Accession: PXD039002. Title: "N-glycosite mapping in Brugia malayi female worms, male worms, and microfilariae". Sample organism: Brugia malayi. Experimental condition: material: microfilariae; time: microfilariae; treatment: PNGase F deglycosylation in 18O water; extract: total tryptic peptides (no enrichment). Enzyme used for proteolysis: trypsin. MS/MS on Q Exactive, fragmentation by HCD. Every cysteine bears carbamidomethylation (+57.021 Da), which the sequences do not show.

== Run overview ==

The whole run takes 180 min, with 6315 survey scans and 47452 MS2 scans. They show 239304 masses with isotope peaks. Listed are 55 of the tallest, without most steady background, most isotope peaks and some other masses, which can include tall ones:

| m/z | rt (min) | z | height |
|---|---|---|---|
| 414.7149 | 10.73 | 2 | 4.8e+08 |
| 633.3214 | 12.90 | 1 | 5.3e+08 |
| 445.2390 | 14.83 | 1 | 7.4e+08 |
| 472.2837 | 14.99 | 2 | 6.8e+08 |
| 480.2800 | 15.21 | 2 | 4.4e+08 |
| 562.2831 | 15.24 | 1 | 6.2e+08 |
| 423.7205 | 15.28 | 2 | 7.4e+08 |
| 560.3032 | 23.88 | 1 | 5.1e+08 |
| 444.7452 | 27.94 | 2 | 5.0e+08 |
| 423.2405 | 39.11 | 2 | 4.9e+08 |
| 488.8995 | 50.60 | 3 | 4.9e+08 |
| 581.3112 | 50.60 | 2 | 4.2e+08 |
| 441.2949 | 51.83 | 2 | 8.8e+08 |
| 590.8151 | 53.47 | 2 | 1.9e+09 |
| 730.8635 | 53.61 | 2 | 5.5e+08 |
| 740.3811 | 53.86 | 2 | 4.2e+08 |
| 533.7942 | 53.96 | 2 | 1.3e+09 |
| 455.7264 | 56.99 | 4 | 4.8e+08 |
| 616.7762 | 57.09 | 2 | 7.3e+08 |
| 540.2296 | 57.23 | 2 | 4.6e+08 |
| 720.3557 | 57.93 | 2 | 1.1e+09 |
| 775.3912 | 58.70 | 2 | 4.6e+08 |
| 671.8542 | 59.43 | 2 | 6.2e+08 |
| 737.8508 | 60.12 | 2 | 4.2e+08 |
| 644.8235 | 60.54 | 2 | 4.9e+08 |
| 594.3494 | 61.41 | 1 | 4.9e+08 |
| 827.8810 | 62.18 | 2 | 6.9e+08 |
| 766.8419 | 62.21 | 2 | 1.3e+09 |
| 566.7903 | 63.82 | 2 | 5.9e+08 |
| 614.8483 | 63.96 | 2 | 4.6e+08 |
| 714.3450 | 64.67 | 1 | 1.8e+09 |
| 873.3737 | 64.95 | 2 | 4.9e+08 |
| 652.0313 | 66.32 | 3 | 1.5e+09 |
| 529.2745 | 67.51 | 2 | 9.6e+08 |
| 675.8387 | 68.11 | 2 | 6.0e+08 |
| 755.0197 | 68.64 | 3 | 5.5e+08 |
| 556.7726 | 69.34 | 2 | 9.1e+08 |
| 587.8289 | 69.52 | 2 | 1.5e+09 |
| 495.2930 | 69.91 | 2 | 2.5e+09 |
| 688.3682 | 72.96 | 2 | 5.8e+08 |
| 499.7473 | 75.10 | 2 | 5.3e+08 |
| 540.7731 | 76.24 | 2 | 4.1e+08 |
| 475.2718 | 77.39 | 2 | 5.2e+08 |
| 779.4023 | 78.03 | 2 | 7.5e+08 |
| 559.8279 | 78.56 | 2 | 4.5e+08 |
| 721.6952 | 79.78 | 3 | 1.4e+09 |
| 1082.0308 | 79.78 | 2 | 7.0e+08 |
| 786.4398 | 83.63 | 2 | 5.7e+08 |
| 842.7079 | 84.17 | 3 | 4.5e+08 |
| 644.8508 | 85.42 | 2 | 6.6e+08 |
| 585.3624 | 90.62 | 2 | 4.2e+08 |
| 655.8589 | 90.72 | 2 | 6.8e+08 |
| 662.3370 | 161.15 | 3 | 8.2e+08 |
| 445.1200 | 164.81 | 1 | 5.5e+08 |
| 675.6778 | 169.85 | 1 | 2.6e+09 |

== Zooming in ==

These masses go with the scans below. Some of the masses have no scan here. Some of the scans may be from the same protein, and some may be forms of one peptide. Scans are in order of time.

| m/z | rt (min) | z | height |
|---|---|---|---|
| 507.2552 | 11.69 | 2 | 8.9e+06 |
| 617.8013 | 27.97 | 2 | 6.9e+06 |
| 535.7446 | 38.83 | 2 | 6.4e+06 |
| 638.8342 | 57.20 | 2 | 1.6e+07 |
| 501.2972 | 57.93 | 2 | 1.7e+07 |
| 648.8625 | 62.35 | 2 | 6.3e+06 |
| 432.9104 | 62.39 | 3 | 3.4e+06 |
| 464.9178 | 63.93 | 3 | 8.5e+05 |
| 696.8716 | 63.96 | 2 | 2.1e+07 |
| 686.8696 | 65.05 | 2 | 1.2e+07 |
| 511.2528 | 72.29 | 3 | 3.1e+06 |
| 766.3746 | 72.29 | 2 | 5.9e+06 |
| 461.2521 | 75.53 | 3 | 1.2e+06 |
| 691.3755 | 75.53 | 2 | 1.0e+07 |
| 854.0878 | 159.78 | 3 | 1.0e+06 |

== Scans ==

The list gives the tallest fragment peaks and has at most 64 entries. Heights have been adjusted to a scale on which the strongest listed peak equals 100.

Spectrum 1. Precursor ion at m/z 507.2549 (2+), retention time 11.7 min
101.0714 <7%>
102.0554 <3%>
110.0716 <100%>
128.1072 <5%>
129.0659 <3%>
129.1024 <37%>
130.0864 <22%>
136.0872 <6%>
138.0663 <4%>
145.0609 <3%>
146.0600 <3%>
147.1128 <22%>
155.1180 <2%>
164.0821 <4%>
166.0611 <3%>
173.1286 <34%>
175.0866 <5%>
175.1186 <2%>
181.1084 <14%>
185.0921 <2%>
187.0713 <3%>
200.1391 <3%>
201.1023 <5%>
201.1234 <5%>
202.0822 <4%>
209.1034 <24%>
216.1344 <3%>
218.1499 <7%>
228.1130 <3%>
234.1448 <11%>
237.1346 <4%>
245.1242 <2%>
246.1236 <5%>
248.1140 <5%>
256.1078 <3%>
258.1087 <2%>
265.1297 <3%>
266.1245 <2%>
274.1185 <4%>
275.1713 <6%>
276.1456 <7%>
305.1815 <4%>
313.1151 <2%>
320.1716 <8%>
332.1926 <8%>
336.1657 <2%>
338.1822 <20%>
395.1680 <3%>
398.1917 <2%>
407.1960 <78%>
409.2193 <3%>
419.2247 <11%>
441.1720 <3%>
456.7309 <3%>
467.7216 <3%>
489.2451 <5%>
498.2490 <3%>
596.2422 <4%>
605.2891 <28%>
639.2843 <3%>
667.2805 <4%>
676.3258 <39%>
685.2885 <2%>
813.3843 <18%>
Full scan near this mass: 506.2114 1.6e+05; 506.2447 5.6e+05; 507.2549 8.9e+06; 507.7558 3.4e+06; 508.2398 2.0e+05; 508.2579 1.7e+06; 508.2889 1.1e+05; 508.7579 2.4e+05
Shortlist:
1) TVHAGESGGAK (secure)
Source protein: Adenosine deaminase (Bm2023, A0A4E9EUF1)
Fragment annotation:
ion	m/z
y1	147.1128
y2	218.1499
y3	275.1713
y4	332.1926
y5	419.2247
y7	605.2891
y8	676.3258
y9	813.3843
y9++	407.1960
y10++	456.7309
b2	201.1234
b3	338.1822
b4	409.2193
y1-H2O	129.1024
y1-NH3	130.0864
y2-H2O	200.1391
y6-NH3++	266.1245
y9-H2O++	398.1917
b3-H2O	320.1716
a2	173.1286
prec-H2O++	498.2490
int AG-CO	101.0714
int AG	129.0659
int SG	145.0609
int HA-CO	181.1084
int GE	187.0713
int SGG	202.0822
int HA	209.1034
int VH	237.1346
int AGE	258.1087
int HAGE	395.1680
Imm-E	102.0554
Imm-H	110.0716

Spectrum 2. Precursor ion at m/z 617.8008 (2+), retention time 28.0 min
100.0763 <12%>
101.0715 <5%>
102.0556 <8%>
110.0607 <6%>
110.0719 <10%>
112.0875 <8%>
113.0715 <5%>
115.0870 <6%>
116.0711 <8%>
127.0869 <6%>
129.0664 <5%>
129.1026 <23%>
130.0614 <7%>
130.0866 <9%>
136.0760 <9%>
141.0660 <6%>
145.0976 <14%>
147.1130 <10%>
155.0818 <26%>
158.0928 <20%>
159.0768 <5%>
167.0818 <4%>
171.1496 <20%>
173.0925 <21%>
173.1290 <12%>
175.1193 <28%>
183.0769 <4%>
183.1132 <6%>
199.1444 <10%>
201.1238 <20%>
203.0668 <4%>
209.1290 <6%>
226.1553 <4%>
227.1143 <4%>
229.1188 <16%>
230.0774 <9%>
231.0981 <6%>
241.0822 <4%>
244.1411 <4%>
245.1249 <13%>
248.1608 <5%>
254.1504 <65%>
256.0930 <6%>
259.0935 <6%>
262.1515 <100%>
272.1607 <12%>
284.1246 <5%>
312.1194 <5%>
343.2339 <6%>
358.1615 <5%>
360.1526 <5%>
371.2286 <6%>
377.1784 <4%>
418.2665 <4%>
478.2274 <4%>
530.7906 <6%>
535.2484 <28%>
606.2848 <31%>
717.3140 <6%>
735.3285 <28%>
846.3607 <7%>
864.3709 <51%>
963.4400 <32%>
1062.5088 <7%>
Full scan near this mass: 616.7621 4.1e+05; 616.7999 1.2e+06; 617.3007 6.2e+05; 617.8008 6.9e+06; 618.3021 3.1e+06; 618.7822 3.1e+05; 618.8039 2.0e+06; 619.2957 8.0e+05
Shortlist:
1) ATVVEEAGTDSR (secure)
Source protein: Arrestin domain containing protein (bma-arrd-25, A0A0J9XZ19)
Fragment annotation:
ion	m/z
y1	175.1193
y2	262.1515
y3	377.1784
y4	478.2274
y5	535.2484
y6	606.2848
y7	735.3285
y8	864.3709
y9	963.4400
y10	1062.5088
b2	173.0925
b3	272.1607
b4	371.2286
y1-NH3	158.0928
y2-H2O	244.1411
y2-NH3	245.1249
y3-NH3	360.1526
y7-H2O	717.3140
y8-H2O	846.3607
b2-H2O	155.0818
b3-H2O	254.1504
a2	145.0976
a4	343.2339
int AG-CO	101.0715
int AG	129.0664
int GT-H2O	141.0660
int GT	159.0768
int VV-CO	171.1496
int TV-CO	173.1290
int TV-H2O	183.1132
int VV	199.1444
int TV	201.1238
int DS	203.0668
int VE	229.1188
int EE-CO	231.0981
int EE-H2O	241.0822
int EE	259.0935
int VEE	358.1615
Imm-E	102.0556
Imm-R-NH3	112.0875

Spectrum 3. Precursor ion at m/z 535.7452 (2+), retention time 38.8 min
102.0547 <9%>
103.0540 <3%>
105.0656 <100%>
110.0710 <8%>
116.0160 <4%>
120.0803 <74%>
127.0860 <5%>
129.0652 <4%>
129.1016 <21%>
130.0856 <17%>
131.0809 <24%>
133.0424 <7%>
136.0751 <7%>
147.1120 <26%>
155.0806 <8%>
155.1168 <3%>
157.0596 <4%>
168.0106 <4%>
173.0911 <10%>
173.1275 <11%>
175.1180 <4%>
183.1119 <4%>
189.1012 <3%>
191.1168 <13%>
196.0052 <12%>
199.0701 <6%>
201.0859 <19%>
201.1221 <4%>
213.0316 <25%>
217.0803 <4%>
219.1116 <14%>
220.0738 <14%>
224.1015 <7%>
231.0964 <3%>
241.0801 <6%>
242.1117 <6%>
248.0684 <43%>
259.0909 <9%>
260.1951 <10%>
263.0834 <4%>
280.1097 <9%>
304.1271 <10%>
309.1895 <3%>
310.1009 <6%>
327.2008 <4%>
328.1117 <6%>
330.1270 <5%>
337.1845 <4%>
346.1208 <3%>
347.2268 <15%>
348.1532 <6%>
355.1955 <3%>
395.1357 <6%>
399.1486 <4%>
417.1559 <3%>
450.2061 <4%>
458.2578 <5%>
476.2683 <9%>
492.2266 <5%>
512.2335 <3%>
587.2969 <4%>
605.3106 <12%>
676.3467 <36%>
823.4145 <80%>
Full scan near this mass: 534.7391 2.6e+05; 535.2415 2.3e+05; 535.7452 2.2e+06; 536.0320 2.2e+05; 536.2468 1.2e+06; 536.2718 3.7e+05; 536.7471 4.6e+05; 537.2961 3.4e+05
Shortlist:
1) SCFAEESLK (secure)
Source protein: Adenosine deaminase (Bm2023, A0A4E9EUF1)
Fragment annotation:
ion	m/z
y1	147.1120
y2	260.1951
y3	347.2268
y4	476.2683
y5	605.3106
y6	676.3467
y7	823.4145
y8++	492.2266
b2	248.0684
b3	395.1357
y1-H2O	129.1016
y1-NH3	130.0856
y4-H2O	458.2578
y5-H2O	587.2969
a2	220.0738
int AE-CO	173.0911
int SL-CO	173.1275
int SL-H2O	183.1119
int FA-CO	191.1168
int ES-H2O	199.0701
int AE	201.0859
int SL	201.1221
int ES	217.0803
int FA	219.1116
int EE-CO	231.0964
int EE-H2O	241.0801
int EE	259.0909
int EES-H2O	328.1117
int AEE	330.1270
int EES	346.1208
int FAE	348.1532
int AEES	417.1559
Imm-E	102.0547
Imm-F	120.0803
Imm-C(cam)	133.0424

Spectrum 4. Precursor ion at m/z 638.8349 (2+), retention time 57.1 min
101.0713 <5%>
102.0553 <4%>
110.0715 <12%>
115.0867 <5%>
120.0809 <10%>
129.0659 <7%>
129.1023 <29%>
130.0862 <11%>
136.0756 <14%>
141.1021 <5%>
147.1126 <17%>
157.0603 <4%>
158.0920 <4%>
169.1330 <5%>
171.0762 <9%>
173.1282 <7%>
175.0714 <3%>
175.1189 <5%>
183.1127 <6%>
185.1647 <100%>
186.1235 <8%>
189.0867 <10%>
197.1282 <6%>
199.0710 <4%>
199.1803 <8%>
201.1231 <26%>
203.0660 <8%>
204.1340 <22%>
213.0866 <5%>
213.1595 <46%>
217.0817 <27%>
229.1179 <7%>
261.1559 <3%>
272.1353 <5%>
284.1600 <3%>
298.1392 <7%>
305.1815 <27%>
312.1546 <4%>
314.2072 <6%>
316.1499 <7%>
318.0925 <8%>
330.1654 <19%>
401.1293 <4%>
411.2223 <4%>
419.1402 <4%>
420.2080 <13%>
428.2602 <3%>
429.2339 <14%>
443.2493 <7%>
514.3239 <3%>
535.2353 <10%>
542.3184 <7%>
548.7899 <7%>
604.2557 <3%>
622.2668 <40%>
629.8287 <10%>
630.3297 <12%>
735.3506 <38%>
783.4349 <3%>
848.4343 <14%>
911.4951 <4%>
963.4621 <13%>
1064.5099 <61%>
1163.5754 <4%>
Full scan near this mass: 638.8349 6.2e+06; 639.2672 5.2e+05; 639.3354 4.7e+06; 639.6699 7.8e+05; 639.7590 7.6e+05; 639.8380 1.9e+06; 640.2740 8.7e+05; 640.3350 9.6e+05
Shortlist:
1) IVTDIISDDTGK (secure)
Source protein: Eukaryotic translation initiation factor 3 subunit G (Bm1_08615, A8NS61)
Fragment annotation:
ion	m/z
y1	147.1126
y2	204.1340
y3	305.1815
y4	420.2080
y5	535.2353
y6	622.2668
y7	735.3506
y8	848.4343
y9	963.4621
y10	1064.5099
y11	1163.5754
b2	213.1595
b3	314.2072
b4	429.2339
b5	542.3184
y1-H2O	129.1023
y1-NH3	130.0862
y2-H2O	186.1235
y6-H2O	604.2557
b4-H2O	411.2223
a2	185.1647
a5	514.3239
prec-H2O++	629.8287
int VT-CO	173.1282
int SD-CO	175.0714
int VT-H2O	183.1127
int TD-CO	189.0867
int TD-H2O	199.0710
int VT	201.1231
int SD	203.0660
int TD	217.0817
int DI	229.1179
int VTD-H2O	298.1392
int TDI-H2O	312.1546
int VTD	316.1499
int SDD	318.0925
int TDI	330.1654
int SDDT	419.1402
int TDII	443.2493
prec-H2O++ isotope	630.3297

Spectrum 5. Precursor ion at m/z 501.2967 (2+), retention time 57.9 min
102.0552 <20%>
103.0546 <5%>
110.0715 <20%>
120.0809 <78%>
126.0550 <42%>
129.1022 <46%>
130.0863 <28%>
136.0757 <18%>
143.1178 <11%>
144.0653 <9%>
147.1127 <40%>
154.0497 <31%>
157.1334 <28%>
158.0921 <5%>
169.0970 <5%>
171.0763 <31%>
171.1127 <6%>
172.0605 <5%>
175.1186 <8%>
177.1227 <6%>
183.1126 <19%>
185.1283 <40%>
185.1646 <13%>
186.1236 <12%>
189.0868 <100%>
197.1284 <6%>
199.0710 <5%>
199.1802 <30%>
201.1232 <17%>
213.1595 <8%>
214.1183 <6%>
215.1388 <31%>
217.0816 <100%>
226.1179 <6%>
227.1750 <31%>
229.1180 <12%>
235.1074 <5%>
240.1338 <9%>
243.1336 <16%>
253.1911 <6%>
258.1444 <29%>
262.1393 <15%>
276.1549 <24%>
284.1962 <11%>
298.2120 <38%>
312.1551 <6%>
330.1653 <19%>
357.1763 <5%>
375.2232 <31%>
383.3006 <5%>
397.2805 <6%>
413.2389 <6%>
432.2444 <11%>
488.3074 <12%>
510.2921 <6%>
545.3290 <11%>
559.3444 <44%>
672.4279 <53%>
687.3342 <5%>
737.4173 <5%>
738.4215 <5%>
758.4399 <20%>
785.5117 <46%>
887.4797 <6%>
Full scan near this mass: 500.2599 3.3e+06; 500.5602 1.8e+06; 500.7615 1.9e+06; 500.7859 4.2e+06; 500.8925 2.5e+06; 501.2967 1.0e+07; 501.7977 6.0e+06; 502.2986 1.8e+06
Shortlist:
1) SEIIAIVEK (secure)
Source protein: Adenosine deaminase (Bm2023, A0A4E9EUF1)
Fragment annotation:
ion	m/z
y1	147.1127
y2	276.1549
y3	375.2232
y4	488.3074
y5	559.3444
y6	672.4279
y7	785.5117
b2	217.0816
b3	330.1653
y1-H2O	129.1022
y1-NH3	130.0863
y2-H2O	258.1444
b2-H2O	199.0710
b3-H2O	312.1551
a2	189.0868
int IA-CO	157.1334
int IA	185.1283
int IV-CO	185.1646
int II-CO	199.1802
int VE-CO	201.1232
int IV	213.1595
int EI-CO	215.1388
int II	227.1750
int VE	229.1180
int EI	243.1336
int AIV	284.1962
int IIA	298.2120
int IAIV	397.2805
int AIVE	413.2389
Imm-E	102.0552

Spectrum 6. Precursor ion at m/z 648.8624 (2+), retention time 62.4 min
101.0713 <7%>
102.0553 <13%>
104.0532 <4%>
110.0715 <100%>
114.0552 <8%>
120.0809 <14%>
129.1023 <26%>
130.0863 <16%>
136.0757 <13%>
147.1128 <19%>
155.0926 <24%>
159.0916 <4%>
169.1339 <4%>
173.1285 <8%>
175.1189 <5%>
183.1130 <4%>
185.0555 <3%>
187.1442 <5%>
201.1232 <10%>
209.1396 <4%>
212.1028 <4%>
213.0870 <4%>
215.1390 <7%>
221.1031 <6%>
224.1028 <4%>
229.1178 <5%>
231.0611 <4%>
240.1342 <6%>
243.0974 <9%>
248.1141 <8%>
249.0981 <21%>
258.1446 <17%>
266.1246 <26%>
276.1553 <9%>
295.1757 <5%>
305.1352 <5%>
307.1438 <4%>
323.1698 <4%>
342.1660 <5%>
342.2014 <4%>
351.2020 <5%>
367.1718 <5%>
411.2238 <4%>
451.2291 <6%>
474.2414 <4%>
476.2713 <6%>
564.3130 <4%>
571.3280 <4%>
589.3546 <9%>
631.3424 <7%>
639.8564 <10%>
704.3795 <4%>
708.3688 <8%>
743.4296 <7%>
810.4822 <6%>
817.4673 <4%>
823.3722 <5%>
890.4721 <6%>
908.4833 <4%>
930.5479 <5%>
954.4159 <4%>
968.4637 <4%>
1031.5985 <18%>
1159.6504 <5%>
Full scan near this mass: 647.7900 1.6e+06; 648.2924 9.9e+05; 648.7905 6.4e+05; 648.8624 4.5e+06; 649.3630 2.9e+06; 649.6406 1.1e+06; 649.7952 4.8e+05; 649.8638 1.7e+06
Shortlist:
1) HQTLLDLSIEK (secure)
Source protein: Adenosine deaminase (Bm2023, A0A4E9EUF1)
Fragment annotation:
ion	m/z
y1	147.1128
y2	276.1553
y4	476.2713
y5	589.3546
y6	704.3795
y7	817.4673
y8	930.5479
y9	1031.5985
y10	1159.6504
b2	266.1246
b3	367.1718
b6	708.3688
b8	908.4833
y1-H2O	129.1023
y1-NH3	130.0863
y2-H2O	258.1446
y10-H2O++	571.3280
b2-H2O	248.1141
b2-NH3	249.0981
b8-H2O	890.4721
prec-H2O++	639.8564
int LS-CO	173.1285
int LS-H2O	183.1130
int TL-CO	187.1442
int LS	201.1232
int TL	215.1390
int LD	229.1178
int LLD	342.2014
Imm-Q	101.0713
Imm-E	102.0553
Imm-H	110.0715

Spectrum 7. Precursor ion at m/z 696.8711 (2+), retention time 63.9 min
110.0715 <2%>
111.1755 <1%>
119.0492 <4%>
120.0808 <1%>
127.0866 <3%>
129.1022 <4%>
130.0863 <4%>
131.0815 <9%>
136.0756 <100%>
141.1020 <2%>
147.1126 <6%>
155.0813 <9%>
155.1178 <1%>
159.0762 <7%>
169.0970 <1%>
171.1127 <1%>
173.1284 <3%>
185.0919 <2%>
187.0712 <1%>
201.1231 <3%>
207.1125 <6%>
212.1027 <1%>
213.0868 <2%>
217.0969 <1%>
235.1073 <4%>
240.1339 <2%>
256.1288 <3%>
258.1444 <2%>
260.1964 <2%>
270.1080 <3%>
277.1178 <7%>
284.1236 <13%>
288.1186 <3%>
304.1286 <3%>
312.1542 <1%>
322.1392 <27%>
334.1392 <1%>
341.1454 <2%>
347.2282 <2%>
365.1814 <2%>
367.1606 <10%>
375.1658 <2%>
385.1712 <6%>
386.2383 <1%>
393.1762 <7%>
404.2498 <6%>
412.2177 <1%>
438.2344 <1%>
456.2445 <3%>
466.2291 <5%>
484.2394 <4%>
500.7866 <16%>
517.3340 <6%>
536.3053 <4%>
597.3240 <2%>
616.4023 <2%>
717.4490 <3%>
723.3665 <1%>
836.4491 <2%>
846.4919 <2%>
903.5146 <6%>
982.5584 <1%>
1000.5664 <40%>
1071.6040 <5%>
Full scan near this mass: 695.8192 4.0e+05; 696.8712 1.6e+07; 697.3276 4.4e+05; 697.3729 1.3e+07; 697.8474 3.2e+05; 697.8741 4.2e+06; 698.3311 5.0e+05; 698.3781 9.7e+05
Shortlist:
1) SAYAPGETVIGSIK (secure)
Source protein: Arrestin domain containing protein (bma-arrd-25, A0A0J9XZ19)
Fragment annotation:
ion	m/z
y1	147.1126
y2	260.1964
y3	347.2282
y4	404.2498
y5	517.3340
y6	616.4023
y7	717.4490
y8	846.4919
y9	903.5146
y10	1000.5664
y10++	500.7866
y11	1071.6040
y11++	536.3053
b2	159.0762
b3	322.1392
b4	393.1762
y1-H2O	129.1022
y1-NH3	130.0863
y4-H2O	386.2383
y10-H2O	982.5584
b3-H2O	304.1286
b4-H2O	375.1658
a2	131.0815
a4	365.1814
int PG-CO	127.0866
int AP-CO	141.1020
int PG	155.0813
int AP	169.0970
int IG	171.1127
int TV-CO	173.1284
int GE	187.0712
int TV	201.1231
int AY-CO	207.1125
int AY	235.1073
int IGS-H2O	240.1339
int IGS	258.1444
int GET-H2O	270.1080
int PGE	284.1236
int GET	288.1186
int PGET	385.1712
int PGETV	484.2394
int PGETVI	597.3240
Imm-Y	136.0756

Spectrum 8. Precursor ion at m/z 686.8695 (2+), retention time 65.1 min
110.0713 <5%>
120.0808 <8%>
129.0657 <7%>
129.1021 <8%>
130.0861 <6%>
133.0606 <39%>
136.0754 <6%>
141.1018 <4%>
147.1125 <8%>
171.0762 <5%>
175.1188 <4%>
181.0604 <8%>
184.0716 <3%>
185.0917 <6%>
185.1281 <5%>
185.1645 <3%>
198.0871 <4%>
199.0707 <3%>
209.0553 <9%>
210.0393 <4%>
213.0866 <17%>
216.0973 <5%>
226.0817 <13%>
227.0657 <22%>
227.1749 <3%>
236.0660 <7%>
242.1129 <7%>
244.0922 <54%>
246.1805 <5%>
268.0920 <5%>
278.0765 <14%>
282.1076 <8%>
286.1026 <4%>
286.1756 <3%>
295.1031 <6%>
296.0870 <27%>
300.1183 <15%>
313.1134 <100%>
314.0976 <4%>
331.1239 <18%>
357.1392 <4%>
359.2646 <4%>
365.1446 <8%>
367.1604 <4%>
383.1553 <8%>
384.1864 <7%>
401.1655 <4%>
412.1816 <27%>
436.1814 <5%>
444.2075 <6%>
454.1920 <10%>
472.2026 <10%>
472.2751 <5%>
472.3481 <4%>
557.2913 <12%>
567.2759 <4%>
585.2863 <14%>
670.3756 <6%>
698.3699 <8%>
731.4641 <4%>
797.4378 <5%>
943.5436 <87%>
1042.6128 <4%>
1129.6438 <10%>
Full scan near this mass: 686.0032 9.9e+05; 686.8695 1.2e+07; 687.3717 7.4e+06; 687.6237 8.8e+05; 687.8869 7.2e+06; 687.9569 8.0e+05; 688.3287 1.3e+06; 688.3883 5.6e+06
Shortlist:
1) DQSVPDSTALLVK (secure)
Source protein: Arrestin domain containing protein (bma-arrd-25, A0A0J9XZ19)
Fragment annotation:
ion	m/z
y1	147.1125
y2	246.1805
y3	359.2646
y4	472.3481
y7	731.4641
y9	943.5436
y9++	472.2751
y10	1042.6128
y11	1129.6438
b2	244.0922
b3	331.1239
y1-H2O	129.1021
y1-NH3	130.0861
b2-H2O	226.0817
b2-NH3	227.0657
b3-H2O	313.1134
b3-NH3	314.0976
b4-H2O	412.1816
a2	216.0973
int PD-CO	185.0917
int AL	185.1281
int PD	213.0866
int LL	227.1749
int PDS-H2O	282.1076
int TAL	286.1756
int PDS	300.1183
int PDST	401.1655
int PDSTA	472.2026
int PDSTAL	585.2863

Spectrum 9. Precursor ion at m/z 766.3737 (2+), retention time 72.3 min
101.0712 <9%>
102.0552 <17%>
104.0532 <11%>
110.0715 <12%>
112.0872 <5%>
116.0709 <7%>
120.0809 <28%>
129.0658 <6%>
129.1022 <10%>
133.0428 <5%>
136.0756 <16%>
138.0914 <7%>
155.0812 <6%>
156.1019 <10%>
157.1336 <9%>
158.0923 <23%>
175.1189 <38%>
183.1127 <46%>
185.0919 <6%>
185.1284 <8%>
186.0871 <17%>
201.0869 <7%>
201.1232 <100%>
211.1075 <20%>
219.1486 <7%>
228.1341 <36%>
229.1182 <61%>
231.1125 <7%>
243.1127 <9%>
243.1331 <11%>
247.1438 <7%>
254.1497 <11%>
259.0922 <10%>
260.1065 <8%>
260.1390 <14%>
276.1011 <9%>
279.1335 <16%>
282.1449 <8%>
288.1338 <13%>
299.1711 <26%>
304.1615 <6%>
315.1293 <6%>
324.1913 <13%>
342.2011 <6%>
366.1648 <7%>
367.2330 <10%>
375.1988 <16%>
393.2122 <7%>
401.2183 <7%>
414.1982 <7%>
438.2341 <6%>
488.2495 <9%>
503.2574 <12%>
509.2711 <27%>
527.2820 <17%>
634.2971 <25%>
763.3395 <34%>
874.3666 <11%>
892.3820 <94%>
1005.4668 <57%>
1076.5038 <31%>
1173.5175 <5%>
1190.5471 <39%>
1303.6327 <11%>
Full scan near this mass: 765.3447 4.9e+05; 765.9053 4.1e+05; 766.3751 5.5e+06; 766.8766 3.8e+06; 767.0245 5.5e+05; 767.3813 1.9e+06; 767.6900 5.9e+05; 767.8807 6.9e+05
Shortlist:
1) EVINAIEEMQAER (secure)
Source protein: Adenosine deaminase (Bm2023, A0A4E9EUF1)
Fragment annotation:
ion	m/z
y1	175.1189
y2	304.1615
y3	375.1988
y4	503.2574
y5	634.2971
y6	763.3395
y7	892.3820
y8	1005.4668
y9	1076.5038
y10	1190.5471
y11	1303.6327
b2	229.1182
b3	342.2011
b5	527.2820
y1-NH3	158.0923
y7-H2O	874.3666
y10-NH3	1173.5175
b2-H2O	211.1075
b3-H2O	324.1913
b4-H2O	438.2341
b5-H2O	509.2711
a1	102.0552
a2	201.1232
int AI-CO	157.1336
int AI	185.1284
int NA	186.0871
int AE	201.0869
int IN	228.1341
int IE	243.1331
int EE	259.0922
int MQ	260.1065
int INA	299.1711
Imm-Q	101.0712
Imm-M	104.0532
Imm-R-NH3	112.0872

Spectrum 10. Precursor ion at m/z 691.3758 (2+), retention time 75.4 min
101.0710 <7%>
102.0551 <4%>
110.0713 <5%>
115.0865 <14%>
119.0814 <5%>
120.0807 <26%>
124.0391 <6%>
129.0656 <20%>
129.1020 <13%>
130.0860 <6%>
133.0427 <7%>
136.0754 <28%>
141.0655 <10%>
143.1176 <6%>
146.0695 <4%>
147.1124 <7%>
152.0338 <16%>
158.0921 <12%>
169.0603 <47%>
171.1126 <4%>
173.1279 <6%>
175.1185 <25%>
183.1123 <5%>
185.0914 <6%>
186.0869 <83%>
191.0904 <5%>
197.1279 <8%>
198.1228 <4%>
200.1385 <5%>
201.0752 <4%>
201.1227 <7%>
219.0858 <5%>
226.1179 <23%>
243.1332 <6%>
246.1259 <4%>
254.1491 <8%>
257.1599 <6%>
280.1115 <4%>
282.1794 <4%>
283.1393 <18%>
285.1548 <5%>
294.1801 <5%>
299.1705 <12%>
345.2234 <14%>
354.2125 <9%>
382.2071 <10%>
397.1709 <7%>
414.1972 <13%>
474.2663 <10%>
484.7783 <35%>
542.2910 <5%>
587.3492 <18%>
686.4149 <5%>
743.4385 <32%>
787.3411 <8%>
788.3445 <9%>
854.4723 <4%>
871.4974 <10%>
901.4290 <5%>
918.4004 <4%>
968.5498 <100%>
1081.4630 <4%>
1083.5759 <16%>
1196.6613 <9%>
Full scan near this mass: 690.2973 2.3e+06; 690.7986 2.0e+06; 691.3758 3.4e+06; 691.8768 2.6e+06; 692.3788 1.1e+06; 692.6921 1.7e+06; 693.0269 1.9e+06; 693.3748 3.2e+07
Shortlist:
1) GQLDPQGVIEAVR (secure)
Source protein: Adenosine deaminase (Bm2023, A0A4E9EUF1)
Fragment annotation:
ion	m/z
y1	175.1185
y3	345.2234
y4	474.2663
y5	587.3492
y6	686.4149
y7	743.4385
y8	871.4974
y9	968.5498
y9++	484.7783
y10	1083.5759
y10++	542.2910
y11	1196.6613
b2	186.0869
b3	299.1705
b4	414.1972
y2-NH3	257.1599
y8-NH3	854.4723
b2-NH3	169.0603
b4-NH3	397.1709
a2	158.0921
int AV-CO	143.1176
int AV	171.1126
int PQ-CO	198.1228
int PQ	226.1179
int IE	243.1332
int PQG	283.1393
int QGV	285.1548
int PQGV	382.2071
Imm-Q	101.0710
Imm-E	102.0551

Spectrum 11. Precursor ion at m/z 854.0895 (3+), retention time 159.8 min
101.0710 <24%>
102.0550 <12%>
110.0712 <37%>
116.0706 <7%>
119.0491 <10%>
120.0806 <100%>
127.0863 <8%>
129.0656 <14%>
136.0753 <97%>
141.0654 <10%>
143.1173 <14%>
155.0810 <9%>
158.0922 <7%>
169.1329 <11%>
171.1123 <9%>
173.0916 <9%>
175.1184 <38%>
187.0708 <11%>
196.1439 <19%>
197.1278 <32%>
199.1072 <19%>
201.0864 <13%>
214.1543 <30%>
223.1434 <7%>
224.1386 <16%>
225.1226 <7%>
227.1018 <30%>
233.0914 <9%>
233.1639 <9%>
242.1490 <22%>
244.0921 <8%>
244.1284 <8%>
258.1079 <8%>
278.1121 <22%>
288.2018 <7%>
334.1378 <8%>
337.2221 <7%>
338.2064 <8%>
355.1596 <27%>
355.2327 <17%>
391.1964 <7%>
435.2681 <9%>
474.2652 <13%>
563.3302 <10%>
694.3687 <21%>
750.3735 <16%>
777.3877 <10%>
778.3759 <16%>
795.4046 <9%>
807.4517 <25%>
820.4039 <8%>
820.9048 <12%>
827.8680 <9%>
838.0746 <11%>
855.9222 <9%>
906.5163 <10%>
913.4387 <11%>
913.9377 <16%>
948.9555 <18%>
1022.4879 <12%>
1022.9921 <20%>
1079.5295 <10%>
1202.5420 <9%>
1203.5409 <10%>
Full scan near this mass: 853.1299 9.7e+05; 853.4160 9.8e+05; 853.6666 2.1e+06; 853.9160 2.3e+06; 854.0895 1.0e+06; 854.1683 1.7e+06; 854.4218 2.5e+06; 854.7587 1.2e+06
Shortlist:
1) NDGPGPHVSTTYVAEEVLMQFIR (probable)
Source protein: Eukaryotic translation initiation factor 3 subunit G (Bm1_08615, A8NS61)
Fragment annotation:
ion	m/z
y1	175.1184
y2	288.2018
y3	435.2681
y4	563.3302
y5	694.3687
y6	807.4517
y7	906.5163
b16++	827.8680
y1-NH3	158.0922
Imm-Q	101.0710
Imm-E	102.0550
Imm-H	110.0712
Imm-F	120.0806
Imm-Y	136.0753

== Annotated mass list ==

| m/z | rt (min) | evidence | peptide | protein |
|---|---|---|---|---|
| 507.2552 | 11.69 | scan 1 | TVHAGESGGAK | Adenosine deaminase (A0A4E9EUF1) |
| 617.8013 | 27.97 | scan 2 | ATVVEEAGTDSR | bma-arrd-25 |
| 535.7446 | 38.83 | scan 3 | SCFAEESLK | Adenosine deaminase (A0A4E9EUF1) |
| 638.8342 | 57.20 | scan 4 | IVTDIISDDTGK | Bm1_08615 |
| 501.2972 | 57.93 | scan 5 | SEIIAIVEK | Adenosine deaminase (A0A4E9EUF1) |
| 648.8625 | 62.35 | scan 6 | HQTLLDLSIEK | Adenosine deaminase (A0A4E9EUF1) |
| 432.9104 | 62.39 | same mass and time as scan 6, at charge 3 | HQTLLDLSIEK | Adenosine deaminase (A0A4E9EUF1) |
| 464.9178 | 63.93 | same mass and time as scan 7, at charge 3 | SAYAPGETVIGSIK | bma-arrd-25 |
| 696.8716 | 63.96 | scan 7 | SAYAPGETVIGSIK | bma-arrd-25 |
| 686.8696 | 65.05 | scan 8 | DQSVPDSTALLVK | bma-arrd-25 |
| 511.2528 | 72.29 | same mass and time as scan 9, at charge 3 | EVINAIEEMQAER | Adenosine deaminase (A0A4E9EUF1) |
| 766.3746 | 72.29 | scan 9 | EVINAIEEMQAER | Adenosine deaminase (A0A4E9EUF1) |
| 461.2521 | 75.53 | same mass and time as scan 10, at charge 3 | GQLDPQGVIEAVR | Adenosine deaminase (A0A4E9EUF1) |
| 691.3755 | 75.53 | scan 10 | GQLDPQGVIEAVR | Adenosine deaminase (A0A4E9EUF1) |
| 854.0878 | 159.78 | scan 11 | NDGPGPHVSTTYVAEEVLMQFIR | Bm1_08615 |

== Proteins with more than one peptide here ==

- Scans 1, 3, 5, 6, 9 and 10: 6 peptides of Adenosine deaminase (Bm2023, A0A4E9EUF1). These scans cover residues 32-42, 136-148, 226-249 and 348-365 of its 368 residues.
- Scans 2, 7 and 8: 3 peptides of Arrestin domain containing protein (bma-arrd-25, A0A0J9XZ19). These scans cover residues 128-139, 190-203 and 304-316 of its 451 residues.
- Scans 4 and 11: 2 peptides of Eukaryotic translation initiation factor 3 subunit G (Bm1_08615, A8NS61). These scans cover residues 46-57 and 89-111 of its 287 residues.